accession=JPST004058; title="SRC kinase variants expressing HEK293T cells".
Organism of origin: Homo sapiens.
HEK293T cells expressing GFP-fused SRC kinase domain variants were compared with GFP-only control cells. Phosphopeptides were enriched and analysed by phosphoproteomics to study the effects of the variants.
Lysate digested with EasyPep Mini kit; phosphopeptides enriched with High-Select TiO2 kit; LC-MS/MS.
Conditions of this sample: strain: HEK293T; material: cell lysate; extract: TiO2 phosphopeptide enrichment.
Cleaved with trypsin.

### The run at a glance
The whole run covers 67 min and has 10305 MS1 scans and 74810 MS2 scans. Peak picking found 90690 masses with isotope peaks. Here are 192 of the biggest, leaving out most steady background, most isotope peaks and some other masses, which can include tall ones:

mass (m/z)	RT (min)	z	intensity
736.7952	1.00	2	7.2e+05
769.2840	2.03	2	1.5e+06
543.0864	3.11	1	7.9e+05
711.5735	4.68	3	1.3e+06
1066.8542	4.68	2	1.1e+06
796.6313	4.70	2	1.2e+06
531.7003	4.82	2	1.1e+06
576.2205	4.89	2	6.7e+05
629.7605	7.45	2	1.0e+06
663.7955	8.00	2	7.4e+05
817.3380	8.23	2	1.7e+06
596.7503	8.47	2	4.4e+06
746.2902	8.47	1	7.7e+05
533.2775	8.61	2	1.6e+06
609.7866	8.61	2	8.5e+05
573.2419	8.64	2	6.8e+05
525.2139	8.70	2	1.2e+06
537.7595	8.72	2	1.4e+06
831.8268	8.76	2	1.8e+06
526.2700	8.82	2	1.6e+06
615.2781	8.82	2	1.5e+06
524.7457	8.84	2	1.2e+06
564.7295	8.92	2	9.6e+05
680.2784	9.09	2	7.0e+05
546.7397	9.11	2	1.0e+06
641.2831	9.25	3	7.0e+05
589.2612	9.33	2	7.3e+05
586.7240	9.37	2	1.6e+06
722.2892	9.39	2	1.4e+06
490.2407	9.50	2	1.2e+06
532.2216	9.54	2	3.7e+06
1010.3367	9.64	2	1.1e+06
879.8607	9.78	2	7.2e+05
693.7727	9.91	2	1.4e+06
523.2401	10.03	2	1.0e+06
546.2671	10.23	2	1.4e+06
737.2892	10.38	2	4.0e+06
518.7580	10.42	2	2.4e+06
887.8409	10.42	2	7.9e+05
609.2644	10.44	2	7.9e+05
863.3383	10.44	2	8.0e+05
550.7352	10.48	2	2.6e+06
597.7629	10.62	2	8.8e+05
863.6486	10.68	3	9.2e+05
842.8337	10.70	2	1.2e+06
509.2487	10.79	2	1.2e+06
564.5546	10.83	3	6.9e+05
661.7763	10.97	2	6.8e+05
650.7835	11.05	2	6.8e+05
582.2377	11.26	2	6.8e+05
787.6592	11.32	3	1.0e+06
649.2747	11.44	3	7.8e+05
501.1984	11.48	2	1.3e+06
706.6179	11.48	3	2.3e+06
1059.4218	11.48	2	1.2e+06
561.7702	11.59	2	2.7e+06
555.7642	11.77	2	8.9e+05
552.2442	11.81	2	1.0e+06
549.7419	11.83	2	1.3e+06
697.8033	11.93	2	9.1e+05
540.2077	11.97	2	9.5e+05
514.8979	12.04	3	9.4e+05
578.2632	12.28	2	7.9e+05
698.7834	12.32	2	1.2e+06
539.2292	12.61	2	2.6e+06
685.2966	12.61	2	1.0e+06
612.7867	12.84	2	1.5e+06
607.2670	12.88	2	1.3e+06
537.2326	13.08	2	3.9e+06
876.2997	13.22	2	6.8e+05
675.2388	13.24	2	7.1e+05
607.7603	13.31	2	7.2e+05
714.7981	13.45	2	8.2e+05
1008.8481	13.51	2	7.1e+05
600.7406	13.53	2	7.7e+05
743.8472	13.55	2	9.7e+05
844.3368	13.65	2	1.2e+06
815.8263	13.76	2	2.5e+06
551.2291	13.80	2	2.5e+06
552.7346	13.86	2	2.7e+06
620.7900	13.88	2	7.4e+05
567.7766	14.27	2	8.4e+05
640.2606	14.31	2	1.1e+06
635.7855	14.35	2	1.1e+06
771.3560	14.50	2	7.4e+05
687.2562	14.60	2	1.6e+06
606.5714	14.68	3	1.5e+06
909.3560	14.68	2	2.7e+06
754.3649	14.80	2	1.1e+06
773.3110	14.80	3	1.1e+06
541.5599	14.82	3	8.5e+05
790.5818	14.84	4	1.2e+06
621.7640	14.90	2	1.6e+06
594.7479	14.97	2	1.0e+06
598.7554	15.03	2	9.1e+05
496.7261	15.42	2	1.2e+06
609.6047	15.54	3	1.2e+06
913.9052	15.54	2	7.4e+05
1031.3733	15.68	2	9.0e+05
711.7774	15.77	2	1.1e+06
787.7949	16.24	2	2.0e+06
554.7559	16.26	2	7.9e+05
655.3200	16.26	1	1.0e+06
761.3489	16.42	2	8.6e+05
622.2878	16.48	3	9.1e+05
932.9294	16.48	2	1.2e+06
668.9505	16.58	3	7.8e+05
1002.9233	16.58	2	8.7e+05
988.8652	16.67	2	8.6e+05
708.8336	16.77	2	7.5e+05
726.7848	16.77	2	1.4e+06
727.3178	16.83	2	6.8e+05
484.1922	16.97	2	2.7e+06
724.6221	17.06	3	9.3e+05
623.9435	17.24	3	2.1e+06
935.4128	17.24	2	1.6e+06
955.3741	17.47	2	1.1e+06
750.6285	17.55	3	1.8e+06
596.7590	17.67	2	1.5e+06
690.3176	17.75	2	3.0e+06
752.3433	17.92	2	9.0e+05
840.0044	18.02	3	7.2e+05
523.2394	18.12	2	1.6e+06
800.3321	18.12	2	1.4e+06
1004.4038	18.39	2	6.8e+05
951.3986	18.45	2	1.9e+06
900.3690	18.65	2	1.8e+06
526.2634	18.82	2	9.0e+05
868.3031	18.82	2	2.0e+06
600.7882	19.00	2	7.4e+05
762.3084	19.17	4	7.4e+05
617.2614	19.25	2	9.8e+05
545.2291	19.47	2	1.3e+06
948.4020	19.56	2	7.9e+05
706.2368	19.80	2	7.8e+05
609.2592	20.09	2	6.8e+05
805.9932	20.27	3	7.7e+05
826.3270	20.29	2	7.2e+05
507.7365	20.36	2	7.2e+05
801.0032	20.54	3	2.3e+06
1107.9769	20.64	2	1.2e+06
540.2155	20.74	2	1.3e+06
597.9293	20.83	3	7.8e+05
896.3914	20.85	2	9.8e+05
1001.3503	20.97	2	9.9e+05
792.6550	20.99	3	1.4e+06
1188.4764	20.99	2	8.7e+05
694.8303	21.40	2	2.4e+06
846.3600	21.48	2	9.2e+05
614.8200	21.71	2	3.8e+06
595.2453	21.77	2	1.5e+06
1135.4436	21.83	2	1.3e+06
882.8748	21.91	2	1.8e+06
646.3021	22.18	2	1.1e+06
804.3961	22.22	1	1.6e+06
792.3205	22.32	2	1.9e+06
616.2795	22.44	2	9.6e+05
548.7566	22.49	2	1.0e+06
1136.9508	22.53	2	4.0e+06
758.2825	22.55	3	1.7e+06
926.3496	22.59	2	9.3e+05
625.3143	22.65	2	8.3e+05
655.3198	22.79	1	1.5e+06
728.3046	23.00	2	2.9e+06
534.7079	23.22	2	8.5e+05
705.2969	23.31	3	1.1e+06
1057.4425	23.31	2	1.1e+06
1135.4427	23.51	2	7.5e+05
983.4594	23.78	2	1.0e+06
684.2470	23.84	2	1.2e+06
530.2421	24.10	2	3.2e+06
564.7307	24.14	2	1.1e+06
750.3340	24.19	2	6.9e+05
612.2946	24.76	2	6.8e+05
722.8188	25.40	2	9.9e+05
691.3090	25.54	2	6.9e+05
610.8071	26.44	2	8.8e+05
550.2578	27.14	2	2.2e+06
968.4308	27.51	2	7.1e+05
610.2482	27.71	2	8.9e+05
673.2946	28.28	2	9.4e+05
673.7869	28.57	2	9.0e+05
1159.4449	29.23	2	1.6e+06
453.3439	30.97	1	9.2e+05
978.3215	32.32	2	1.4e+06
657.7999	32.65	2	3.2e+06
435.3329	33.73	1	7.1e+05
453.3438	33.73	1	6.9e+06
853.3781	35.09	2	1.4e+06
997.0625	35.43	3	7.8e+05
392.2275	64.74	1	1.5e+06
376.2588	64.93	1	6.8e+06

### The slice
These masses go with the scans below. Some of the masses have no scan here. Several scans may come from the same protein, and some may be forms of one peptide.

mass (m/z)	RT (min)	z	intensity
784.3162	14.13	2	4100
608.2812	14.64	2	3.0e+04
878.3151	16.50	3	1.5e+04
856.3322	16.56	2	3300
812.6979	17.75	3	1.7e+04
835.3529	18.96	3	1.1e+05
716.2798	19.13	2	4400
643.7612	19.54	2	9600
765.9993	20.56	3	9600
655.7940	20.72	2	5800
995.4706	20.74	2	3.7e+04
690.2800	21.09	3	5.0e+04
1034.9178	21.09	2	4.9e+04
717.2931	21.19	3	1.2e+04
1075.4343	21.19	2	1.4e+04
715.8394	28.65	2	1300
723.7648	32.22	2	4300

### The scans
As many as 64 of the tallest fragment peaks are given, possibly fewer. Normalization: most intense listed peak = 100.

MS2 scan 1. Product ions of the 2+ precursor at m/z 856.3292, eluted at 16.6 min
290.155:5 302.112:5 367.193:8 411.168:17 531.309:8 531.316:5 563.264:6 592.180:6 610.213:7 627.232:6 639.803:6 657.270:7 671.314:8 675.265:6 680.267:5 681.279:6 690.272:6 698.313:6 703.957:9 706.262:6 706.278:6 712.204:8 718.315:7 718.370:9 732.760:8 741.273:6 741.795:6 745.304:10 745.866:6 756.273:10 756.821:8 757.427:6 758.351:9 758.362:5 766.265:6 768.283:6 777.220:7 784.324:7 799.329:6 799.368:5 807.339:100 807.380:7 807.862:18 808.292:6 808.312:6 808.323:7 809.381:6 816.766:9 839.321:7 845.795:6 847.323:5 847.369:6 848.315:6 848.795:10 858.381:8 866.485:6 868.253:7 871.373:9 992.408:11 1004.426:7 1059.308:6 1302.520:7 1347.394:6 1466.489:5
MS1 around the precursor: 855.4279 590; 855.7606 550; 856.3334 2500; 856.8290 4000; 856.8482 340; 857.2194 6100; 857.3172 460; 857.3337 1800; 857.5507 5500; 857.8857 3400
Peptide candidates:
1. RSS[Phospho]PPS[Phospho]AGNS[Phospho]PSSLK (speculative, 25%)
2. RS[Phospho]S[Phospho]PPSAGNS[Phospho]PSSLK (speculative, 20%)
3. RS[Phospho]SPPS[Phospho]AGNS[Phospho]PSSLK (speculative, 5%)
Same sequence; the site is what is uncertain.
Protein: Krueppel-like factor 3 (KLF3, P57682), if the peptide is right
Explained peaks, assuming the first:
m/z 531.316: y5+
m/z 681.279: y6-NH3+
m/z 698.313: y6+
m/z 745.304: b7-H3PO4+
m/z 807.339: prec-H3PO4++
m/z 847.323: prec-H2O++
m/z 1347.394: b12-H2O+

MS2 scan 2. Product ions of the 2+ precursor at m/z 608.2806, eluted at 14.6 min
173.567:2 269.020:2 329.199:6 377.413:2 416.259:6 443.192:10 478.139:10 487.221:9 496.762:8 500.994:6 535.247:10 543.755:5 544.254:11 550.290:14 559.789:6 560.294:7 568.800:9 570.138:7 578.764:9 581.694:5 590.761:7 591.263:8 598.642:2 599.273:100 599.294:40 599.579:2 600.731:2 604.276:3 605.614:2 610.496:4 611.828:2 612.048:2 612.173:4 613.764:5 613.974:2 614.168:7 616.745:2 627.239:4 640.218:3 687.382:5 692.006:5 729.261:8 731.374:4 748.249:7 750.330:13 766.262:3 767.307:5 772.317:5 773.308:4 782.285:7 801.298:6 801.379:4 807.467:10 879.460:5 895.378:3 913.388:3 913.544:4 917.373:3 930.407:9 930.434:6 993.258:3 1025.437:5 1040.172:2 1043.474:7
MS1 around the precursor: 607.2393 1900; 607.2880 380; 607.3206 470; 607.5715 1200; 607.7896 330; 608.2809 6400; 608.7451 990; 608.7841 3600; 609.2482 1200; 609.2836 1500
Peptide candidates:
1. ERY[Phospho]EAAIQR (firm, 99%)
Protein: MAP7 domain-containing protein 1 (MAP7D1, Q3KQU3)
Explained peaks:
m/z 416.259: y3+
m/z 535.247: y8-NH3++
m/z 543.755: y8++
m/z 599.273: prec-H2O++
m/z 640.218: b4-H2O+
m/z 687.382: y6+
m/z 729.261: b5+
m/z 782.285: b6-H2O+
m/z 895.378: b7-H2O+
m/z 913.388: b7+
m/z 930.407: y7+

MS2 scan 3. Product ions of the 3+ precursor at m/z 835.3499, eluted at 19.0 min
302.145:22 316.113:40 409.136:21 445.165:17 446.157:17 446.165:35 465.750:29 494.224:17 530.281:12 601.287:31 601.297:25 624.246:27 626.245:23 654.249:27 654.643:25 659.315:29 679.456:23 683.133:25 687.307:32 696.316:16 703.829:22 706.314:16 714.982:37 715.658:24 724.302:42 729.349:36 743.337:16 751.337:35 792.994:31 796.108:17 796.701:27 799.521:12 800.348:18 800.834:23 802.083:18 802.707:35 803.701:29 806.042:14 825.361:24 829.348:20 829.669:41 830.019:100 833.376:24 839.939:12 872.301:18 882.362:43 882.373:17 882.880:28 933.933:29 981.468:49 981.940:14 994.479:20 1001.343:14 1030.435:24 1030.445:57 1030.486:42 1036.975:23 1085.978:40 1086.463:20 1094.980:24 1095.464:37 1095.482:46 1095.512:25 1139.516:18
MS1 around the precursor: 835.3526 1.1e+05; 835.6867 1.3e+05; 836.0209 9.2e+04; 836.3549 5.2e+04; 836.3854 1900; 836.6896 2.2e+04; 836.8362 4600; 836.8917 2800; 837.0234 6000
Peptide candidates:
1. EGEEPTVYS[Phospho]DEEEPKDESARK (fair, 65%)
2. EGEEPTVY[Phospho]SDEEEPKDESARK (speculative, 15%)
3. EGEEPTVYSDEEEPKDES[Phospho]ARK (speculative, 10%)
Same sequence; the site is what is uncertain.
Protein: Membrane-associated progesterone receptor component 1 (PGRMC1, O00264)
Explained peaks, assuming the first:
m/z 316.113: b3+
m/z 445.165: b4+
m/z 465.750: y8++
m/z 530.281: y9++
m/z 659.315: y11++
m/z 724.302: b7-H2O+
m/z 751.337: y13-H3PO4++
m/z 829.348: prec-H2O+++
m/z 829.669: prec-NH3+++
m/z 981.468: y17-H3PO4++
m/z 981.940: y16++
m/z 1030.445: y17++
m/z 1085.978: y18-H2O++
m/z 1086.463: y18-NH3++
m/z 1094.980: y18++
m/z 1095.482: y18++ iso1

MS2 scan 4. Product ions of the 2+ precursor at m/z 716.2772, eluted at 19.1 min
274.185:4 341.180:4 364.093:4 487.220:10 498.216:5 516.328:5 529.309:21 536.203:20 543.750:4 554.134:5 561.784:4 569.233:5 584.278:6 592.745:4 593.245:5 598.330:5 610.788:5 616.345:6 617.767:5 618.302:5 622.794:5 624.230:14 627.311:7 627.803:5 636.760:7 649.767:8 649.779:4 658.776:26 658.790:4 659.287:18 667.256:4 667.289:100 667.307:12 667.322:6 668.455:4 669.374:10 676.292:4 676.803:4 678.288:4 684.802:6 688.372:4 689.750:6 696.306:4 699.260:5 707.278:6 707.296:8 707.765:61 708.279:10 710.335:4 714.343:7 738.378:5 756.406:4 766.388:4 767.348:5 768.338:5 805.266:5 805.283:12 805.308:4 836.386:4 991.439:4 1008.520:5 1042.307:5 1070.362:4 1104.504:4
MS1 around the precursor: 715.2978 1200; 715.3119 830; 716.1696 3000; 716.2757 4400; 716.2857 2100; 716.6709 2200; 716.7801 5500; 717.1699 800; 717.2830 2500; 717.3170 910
Peptide candidates:
1. C[Carbamidomethyl]SLHS[Phospho]AS[Phospho]PASVR (firm, 99%)
Protein: NHS-like protein 3 (NHSL3, Q9P206)
Explained peaks:
m/z 274.185: y2+
m/z 487.220: y9-H3PO4++
m/z 498.216: b4+
m/z 529.309: y5+
m/z 536.203: y9++
m/z 543.750: y10-H3PO4++
m/z 592.745: y10++
m/z 593.245: y10++ iso1
m/z 598.330: y6-H3PO4+
m/z 667.289: prec-H3PO4++
m/z 669.374: y7-H3PO4+
m/z 678.288: y6-H2O+
m/z 696.306: y6+
m/z 707.278: prec-H2O++
m/z 707.765: prec-NH3++
m/z 767.348: y7+
m/z 805.266: b7-H3PO4+

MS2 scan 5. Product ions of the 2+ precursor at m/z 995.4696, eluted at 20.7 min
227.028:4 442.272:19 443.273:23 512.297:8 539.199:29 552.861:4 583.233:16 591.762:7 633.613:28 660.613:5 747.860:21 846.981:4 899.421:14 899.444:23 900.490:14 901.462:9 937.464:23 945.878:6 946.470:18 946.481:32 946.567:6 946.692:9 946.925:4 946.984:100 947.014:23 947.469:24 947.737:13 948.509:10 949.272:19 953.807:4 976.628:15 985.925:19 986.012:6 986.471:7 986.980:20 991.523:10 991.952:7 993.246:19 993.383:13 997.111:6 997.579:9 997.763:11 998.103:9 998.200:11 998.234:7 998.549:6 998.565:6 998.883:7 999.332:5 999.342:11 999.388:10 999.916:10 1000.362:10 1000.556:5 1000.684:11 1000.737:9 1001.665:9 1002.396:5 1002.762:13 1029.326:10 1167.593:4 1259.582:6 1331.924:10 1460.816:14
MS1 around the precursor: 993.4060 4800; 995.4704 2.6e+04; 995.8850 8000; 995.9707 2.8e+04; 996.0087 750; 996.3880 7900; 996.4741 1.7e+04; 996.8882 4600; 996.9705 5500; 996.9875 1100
Peptide candidates:
1. RS[Phospho]SQPSPTAVPASDSPPTK (speculative, 30%)
2. RSS[Phospho]QPSPTAVPASDSPPTK (speculative, 20%)
3. RSSQPS[Phospho]PTAVPASDSPPTK (speculative, 10%)
Same sequence; the site is what is uncertain.
Protein: MAP7 domain-containing protein 1 (MAP7D1, Q3KQU3), if the peptide is right
Explained peaks, assuming the first:
m/z 442.272: y4+
m/z 539.199: b4+
m/z 899.444: y9+
m/z 946.481: prec-H3PO4++
m/z 986.471: prec-H2O++
m/z 1259.582: b12+

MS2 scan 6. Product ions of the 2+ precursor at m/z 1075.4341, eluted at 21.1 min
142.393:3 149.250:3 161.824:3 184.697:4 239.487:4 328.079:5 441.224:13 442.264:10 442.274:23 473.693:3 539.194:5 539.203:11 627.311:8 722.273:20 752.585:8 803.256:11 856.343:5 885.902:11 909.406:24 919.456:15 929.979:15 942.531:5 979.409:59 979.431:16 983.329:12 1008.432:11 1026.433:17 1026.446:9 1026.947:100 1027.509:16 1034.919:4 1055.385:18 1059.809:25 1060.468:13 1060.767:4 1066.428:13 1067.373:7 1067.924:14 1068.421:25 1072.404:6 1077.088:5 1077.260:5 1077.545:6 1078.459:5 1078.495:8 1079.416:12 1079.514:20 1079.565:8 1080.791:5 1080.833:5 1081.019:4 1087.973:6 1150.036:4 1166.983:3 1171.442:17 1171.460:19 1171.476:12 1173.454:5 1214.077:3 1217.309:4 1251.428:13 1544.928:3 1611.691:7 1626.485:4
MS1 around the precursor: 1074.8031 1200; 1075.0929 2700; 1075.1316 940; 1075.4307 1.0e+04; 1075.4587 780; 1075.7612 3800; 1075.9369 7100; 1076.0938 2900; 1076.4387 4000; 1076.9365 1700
Peptide candidates:
1. RS[Phospho]SQPS[Phospho]PTAVPASDS[Phospho]PPTK (speculative, 25%)
2. RSS[Phospho]QPS[Phospho]PTAVPASDS[Phospho]PPTK (speculative, 15%)
3. RS[Phospho]SQPS[Phospho]PTAVPAS[Phospho]DSPPTK (speculative, 5%)
Same sequence; the site is what is uncertain.
Protein: MAP7 domain-containing protein 1 (MAP7D1, Q3KQU3), if the peptide is right
Explained peaks, assuming the first:
m/z 441.224: b4-H3PO4+
m/z 442.264: y4+
m/z 539.194: b4+
m/z 803.256: b6+
m/z 979.409: y9+
m/z 983.329: b8-H2O+
m/z 1026.446: prec-H3PO4++
m/z 1055.385: b9-NH3+
m/z 1060.468: y10-H2O+
m/z 1066.428: prec-H2O++
m/z 1072.404: b9+
m/z 1078.495: y10+
m/z 1171.460: b10+
m/z 1611.691: y15+

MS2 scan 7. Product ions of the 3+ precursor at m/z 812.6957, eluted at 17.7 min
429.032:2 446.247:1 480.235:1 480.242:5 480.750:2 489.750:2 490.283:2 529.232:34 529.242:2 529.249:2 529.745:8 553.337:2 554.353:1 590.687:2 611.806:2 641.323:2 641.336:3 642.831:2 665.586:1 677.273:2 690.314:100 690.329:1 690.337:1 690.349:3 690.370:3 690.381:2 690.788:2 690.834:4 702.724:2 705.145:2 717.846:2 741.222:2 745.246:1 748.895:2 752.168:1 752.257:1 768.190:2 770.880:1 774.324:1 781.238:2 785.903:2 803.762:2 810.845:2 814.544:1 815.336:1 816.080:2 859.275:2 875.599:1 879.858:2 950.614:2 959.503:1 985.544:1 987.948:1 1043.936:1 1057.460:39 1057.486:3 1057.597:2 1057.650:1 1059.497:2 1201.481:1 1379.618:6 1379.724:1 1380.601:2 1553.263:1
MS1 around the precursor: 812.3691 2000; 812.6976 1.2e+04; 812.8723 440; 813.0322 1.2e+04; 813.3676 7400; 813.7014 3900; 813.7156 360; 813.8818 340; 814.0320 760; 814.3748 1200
Peptide candidates: no peptide assigned

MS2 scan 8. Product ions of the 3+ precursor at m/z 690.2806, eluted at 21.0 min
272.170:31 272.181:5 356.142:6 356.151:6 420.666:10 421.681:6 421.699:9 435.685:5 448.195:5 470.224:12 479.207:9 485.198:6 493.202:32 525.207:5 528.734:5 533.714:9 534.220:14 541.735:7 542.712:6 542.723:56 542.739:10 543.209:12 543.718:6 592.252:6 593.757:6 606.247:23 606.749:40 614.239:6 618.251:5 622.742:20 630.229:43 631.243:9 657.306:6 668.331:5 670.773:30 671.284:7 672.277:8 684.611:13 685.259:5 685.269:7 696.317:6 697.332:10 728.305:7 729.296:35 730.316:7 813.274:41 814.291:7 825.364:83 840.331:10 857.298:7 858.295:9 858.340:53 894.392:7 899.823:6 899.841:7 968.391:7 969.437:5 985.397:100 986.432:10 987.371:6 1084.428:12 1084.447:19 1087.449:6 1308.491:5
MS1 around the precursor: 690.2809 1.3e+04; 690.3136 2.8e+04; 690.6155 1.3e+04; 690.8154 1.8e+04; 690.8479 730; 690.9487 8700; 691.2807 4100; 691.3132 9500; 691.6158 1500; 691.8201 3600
Peptide candidates:
1. KPEDPEEC[Carbamidomethyl]PEEVY[Phospho]DPR (firm, 99%)
Protein: PSME3-interacting protein (PSME3IP1, Q9GZU8)
Explained peaks:
m/z 272.170: y2+
m/z 356.151: y5-H2O++
m/z 420.666: y6-H2O++
m/z 470.224: b4+
m/z 485.198: y7-H2O++
m/z 493.202: b8++
m/z 533.714: y8-H2O++
m/z 541.735: b9++
m/z 542.723: y8++
m/z 606.247: b10++
m/z 622.742: y9++
m/z 630.229: y4+
m/z 670.773: b11++
m/z 684.611: prec-NH3+++
m/z 696.317: b6+
m/z 729.296: y5+
m/z 813.274: internal PEEVY[Phospho]D
m/z 825.364: b7+
m/z 840.331: y6-H2O+
m/z 858.340: y6+
m/z 985.397: b8+
m/z 987.371: y7+
m/z 1084.428: y8+

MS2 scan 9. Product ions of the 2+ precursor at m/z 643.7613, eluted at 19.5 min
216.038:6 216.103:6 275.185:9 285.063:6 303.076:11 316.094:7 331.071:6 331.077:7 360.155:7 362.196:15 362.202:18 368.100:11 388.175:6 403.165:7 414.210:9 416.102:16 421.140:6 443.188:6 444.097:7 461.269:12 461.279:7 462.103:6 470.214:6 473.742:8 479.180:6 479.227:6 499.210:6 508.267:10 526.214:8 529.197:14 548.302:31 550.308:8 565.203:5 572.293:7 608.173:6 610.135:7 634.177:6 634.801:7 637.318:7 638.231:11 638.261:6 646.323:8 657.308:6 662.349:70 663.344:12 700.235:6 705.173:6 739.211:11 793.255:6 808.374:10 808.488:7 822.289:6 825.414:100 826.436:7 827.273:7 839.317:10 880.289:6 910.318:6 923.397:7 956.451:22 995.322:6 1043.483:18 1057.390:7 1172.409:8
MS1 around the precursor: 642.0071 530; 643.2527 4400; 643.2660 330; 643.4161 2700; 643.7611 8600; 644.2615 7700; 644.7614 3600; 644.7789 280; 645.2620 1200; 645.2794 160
Peptide candidates:
1. Y[Phospho]SMYNSVSQK (firm, 99%)
Protein: Cap-specific mRNA (nucleoside-2'-O-)-methyltransferase 1 (CMTR1, Q8N1G2)
Explained peaks:
m/z 216.038: a1+
m/z 303.076: a2+
m/z 331.071: b2+
m/z 362.202: y3+
m/z 444.097: b3-H2O+
m/z 461.269: y4+
m/z 462.103: b3+
m/z 470.214: y8-NH3++
m/z 548.302: y5+
m/z 662.349: y6+
m/z 739.211: b5+
m/z 808.374: y7-NH3+
m/z 825.414: y7+
m/z 956.451: y8+
m/z 995.322: b8-NH3+
m/z 1043.483: y9+

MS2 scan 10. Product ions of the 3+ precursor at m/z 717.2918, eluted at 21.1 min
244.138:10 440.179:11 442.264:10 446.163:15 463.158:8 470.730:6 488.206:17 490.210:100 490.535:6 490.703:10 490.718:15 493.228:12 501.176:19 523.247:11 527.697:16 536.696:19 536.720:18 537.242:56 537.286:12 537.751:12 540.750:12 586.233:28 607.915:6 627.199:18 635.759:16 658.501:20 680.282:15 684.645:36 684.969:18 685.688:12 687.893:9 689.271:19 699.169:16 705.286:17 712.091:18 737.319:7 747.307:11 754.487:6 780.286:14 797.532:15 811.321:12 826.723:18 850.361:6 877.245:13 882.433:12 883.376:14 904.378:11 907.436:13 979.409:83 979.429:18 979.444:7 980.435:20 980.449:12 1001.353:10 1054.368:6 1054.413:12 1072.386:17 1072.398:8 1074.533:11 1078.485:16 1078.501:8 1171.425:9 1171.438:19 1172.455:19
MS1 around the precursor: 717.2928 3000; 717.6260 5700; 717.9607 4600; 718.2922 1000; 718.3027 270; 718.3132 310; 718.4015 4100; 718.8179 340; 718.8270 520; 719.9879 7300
Peptide candidates:
1. RSS[Phospho]QPS[Phospho]PTAVPASDS[Phospho]PPTK (speculative, 30%)
2. RSS[Phospho]QPS[Phospho]PTAVPAS[Phospho]DSPPTK (speculative, 10%)
3. RS[Phospho]SQPS[Phospho]PTAVPASDS[Phospho]PPTK (speculative, 10%)
Same sequence; the site is what is uncertain.
Protein: MAP7 domain-containing protein 1 (MAP7D1, Q3KQU3), if the peptide is right
Explained peaks, assuming the first:
m/z 244.138: b2+
m/z 442.264: y4+
m/z 463.158: internal PS[Phospho]PT
m/z 490.210: y9++
m/z 501.176: b8++
m/z 527.697: b9-H2O++
m/z 536.696: b9++
m/z 537.242: b10-H3PO4++
m/z 586.233: b10++
m/z 705.286: b13-NH3++
m/z 811.321: y7+
m/z 979.409: y9+
m/z 1001.353: b8+
m/z 1054.368: b9-H2O+
m/z 1072.386: b9+
m/z 1078.485: y10+
m/z 1171.438: b10+

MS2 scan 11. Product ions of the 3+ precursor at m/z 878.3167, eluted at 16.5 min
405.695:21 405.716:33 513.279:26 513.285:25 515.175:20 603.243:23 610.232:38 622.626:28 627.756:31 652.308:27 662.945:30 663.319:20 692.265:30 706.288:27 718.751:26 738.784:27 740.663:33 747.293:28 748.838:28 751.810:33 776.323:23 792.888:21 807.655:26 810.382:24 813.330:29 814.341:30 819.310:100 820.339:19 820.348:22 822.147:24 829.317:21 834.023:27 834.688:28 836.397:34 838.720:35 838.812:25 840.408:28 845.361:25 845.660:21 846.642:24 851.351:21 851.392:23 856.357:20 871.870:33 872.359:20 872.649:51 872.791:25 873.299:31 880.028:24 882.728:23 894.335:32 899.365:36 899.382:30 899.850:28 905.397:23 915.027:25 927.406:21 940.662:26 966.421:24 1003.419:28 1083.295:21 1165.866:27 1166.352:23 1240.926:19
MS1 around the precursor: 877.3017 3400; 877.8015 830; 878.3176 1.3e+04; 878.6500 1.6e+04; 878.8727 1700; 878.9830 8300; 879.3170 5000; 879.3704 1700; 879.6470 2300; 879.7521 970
Peptide candidates:
1. RQIDS[Phospho]S[Phospho]EEDDDEEDYDNDKR (tentative, 60%)
Protein: Chromodomain-helicase-DNA-binding protein 1 (CHD1, O14646), if the peptide is right
Explained peaks:
m/z 405.695: y6++
m/z 513.279: b4+
m/z 810.382: y6+
m/z 829.317: y13++
m/z 845.660: prec-H3PO4+++
m/z 872.649: prec-NH3+++
m/z 1165.866: b18++

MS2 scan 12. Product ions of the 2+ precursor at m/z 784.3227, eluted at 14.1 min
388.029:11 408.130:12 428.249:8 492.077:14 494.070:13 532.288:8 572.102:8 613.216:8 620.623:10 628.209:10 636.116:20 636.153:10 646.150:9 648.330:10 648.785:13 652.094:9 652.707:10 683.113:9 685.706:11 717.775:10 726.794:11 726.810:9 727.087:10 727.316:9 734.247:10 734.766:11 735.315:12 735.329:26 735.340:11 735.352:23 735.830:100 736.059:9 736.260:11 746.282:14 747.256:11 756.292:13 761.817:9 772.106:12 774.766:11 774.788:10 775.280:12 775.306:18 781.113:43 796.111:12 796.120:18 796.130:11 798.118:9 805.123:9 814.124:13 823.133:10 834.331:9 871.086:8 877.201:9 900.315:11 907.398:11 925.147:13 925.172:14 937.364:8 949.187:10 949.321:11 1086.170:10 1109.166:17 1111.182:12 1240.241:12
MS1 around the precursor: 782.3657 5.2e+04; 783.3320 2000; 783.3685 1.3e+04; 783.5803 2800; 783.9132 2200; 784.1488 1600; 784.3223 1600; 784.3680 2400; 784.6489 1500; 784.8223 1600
Peptide candidates:
1. RYSGSDS[Phospho]DSISEGK (speculative, 20%)
2. RYSGS[Phospho]DSDSISEGK (speculative, 20%)
3. RYS[Phospho]GSDSDSISEGK (speculative, 20%)
Same sequence; the site is what is uncertain.
Protein: Chromodomain-helicase-DNA-binding protein 1 (CHD1, O14646), if the peptide is right
Explained peaks, assuming the first:
m/z 735.315: b7-H3PO4+
m/z 735.329: prec-H3PO4++
m/z 735.352: y7+
m/z 775.306: prec-H2O++
m/z 937.364: b9-H3PO4+

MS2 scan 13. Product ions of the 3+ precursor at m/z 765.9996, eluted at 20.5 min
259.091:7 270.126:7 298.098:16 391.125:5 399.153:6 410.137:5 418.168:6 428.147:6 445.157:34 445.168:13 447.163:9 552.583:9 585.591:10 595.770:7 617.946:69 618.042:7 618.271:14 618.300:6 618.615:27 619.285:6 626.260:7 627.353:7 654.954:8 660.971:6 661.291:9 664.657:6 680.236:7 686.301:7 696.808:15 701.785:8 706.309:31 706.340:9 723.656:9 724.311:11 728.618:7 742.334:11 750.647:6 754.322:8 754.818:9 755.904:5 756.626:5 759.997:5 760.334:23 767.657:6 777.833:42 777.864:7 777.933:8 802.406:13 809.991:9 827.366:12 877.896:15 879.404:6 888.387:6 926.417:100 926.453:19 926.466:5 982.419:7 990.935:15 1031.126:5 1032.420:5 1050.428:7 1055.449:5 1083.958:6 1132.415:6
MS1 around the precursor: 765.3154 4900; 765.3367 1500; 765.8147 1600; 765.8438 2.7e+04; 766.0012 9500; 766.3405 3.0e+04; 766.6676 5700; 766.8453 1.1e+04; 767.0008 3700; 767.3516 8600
Peptide candidates:
1. EGEEPTVYSDEEEPKDESAR (good, 90%)
Protein: Membrane-associated progesterone receptor component 1 (PGRMC1, O00264)
Explained peaks:
m/z 298.098: b3-H2O+
m/z 445.157: b4+
m/z 724.311: b7-H2O+
m/z 742.334: b7+
m/z 759.997: prec-H2O+++
m/z 760.334: prec-NH3+++
m/z 777.833: y13++
m/z 802.406: y7+
m/z 827.366: y14++
m/z 877.896: y15++
m/z 926.417: y16++
m/z 982.419: b17++
m/z 990.935: y17++
m/z 1055.449: y18++
m/z 1083.958: y19++

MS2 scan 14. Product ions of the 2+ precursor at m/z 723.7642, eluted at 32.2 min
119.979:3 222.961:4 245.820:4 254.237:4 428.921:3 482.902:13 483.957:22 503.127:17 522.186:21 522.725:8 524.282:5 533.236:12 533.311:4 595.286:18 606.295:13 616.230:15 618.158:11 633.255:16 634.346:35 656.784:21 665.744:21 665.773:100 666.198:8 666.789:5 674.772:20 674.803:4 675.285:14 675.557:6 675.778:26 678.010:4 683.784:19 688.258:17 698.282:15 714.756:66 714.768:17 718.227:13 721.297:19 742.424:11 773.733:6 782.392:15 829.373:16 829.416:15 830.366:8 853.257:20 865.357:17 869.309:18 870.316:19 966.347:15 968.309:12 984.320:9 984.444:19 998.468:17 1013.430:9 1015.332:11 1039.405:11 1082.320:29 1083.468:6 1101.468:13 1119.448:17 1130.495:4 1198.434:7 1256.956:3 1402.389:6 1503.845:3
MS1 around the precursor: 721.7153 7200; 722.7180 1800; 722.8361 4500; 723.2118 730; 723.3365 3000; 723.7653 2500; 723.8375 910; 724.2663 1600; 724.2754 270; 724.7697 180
Peptide candidates:
1. [Gln->pyro-Glu]-QHSS[Phospho]DSFDDAFK (fair, 65%)
2. [Gln->pyro-Glu]-QHS[Phospho]SDSFDDAFK (speculative, 30%)
Same sequence; the site is what is uncertain.
Protein: Cap-specific mRNA (nucleoside-2'-O-)-methyltransferase 1 (CMTR1, Q8N1G2)
Explained peaks, assuming the first:
m/z 503.127: b4+
m/z 618.158: b5+
m/z 674.772: prec-H3PO4++
m/z 714.756: prec-H2O++
m/z 829.373: y7+
m/z 869.309: b8-H3PO4+
m/z 870.316: b8-H3PO4+ iso1
m/z 1013.430: y9-H3PO4+
m/z 1082.320: b9+
m/z 1198.434: y10+

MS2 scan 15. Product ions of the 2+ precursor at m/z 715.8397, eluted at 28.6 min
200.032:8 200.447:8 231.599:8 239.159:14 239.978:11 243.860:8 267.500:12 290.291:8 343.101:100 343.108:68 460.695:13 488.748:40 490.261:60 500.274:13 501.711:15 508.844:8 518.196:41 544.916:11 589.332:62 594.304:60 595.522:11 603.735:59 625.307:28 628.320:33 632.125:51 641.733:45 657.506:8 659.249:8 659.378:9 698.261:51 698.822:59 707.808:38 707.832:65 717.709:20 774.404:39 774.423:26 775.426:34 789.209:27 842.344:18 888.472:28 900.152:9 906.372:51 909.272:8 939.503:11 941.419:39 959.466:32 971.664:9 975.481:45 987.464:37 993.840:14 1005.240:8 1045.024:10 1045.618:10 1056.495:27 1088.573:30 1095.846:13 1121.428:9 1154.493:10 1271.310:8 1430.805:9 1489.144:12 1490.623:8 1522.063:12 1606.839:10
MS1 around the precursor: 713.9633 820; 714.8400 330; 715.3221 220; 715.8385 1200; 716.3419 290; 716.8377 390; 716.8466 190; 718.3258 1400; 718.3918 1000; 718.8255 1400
Peptide candidates:
1. VY[Phospho]ISNGQVLDSR (good, 90%)
Protein: Selenoprotein K (SELENOK, Q9Y6D0)
Explained peaks:
m/z 343.108: b2+
m/z 490.261: y4+
m/z 589.332: y5+
m/z 774.404: y7+
m/z 842.344: b7+
m/z 941.419: b8+
m/z 975.481: y9+
m/z 1088.573: y10+

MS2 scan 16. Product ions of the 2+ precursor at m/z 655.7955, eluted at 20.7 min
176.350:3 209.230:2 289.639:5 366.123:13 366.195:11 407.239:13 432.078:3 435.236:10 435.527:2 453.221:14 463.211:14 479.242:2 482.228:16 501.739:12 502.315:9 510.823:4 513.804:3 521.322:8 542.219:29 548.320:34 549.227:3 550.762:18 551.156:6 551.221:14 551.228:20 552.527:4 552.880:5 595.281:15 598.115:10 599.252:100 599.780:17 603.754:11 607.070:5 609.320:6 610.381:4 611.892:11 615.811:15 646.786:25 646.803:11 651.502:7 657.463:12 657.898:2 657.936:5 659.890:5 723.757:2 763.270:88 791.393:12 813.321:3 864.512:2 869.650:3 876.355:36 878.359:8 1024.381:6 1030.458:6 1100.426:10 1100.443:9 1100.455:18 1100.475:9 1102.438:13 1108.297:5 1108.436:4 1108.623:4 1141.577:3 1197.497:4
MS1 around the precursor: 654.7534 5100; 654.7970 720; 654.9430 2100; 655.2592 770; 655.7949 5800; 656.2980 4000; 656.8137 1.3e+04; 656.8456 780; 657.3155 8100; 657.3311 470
Peptide candidates:
1. LPSHLSEY[Phospho]ER (good, 85%)
Protein: Cell cycle checkpoint protein RAD17 (RAD17, O75943)
Explained peaks:
m/z 407.239: a4+
m/z 435.236: b4+
m/z 548.320: b5+
m/z 599.252: y9++
m/z 646.786: prec-H2O++
m/z 763.270: y5+
m/z 876.355: y6+
m/z 1100.443: y8+
m/z 1197.497: y9+

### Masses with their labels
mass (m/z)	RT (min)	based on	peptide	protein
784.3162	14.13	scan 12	RYSGSDS[Phospho]DSISEGK (only a guess)	CHD1, if the peptide is right
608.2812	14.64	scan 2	ERY[Phospho]EAAIQR	MAP7D1
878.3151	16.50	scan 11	RQIDS[Phospho]S[Phospho]EEDDDEEDYDNDKR (uncertain)	CHD1, if the peptide is right
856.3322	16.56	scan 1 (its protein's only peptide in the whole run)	RSS[Phospho]PPS[Phospho]AGNS[Phospho]PSSLK (only a guess)	KLF3, if the peptide is right (rests on one peptide)
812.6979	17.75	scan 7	no label	-
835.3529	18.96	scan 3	EGEEPTVYS[Phospho]DEEEPKDESARK (site uncertain)	PGRMC1
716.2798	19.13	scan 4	C[Carbamidomethyl]SLHS[Phospho]AS[Phospho]PASVR	NHSL3
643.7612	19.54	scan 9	Y[Phospho]SMYNSVSQK	CMTR1
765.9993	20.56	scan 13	EGEEPTVYSDEEEPKDESAR	PGRMC1
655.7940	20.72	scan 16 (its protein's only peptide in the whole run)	LPSHLSEY[Phospho]ER	RAD17 (rests on one peptide)
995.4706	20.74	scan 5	RS[Phospho]SQPSPTAVPASDSPPTK (only a guess)	MAP7D1, if the peptide is right
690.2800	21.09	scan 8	KPEDPEEC[Carbamidomethyl]PEEVY[Phospho]DPR	PSME3IP1
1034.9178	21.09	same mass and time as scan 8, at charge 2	KPEDPEEC[Carbamidomethyl]PEEVY[Phospho]DPR	PSME3IP1
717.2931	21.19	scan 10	RSS[Phospho]QPS[Phospho]PTAVPASDS[Phospho]PPTK (only a guess)	MAP7D1, if the peptide is right
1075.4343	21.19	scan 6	RS[Phospho]SQPS[Phospho]PTAVPASDS[Phospho]PPTK (only a guess)	MAP7D1, if the peptide is right
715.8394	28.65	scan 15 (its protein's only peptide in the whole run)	VY[Phospho]ISNGQVLDSR	SELENOK (rests on one peptide)
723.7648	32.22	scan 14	[Gln->pyro-Glu]-QHSS[Phospho]DSFDDAFK (site uncertain)	CMTR1

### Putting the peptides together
- Scans 3 and 13: 2 peptides of Membrane-associated progesterone receptor component 1 (PGRMC1, O00264). These scans cover residues 173-193 of its 195 residues.
- Scans 9 and 14: 2 peptides of Cap-specific mRNA (nucleoside-2'-O-)-methyltransferase 1 (CMTR1, Q8N1G2). These scans cover residues 61-72 and 84-93 of its 835 residues.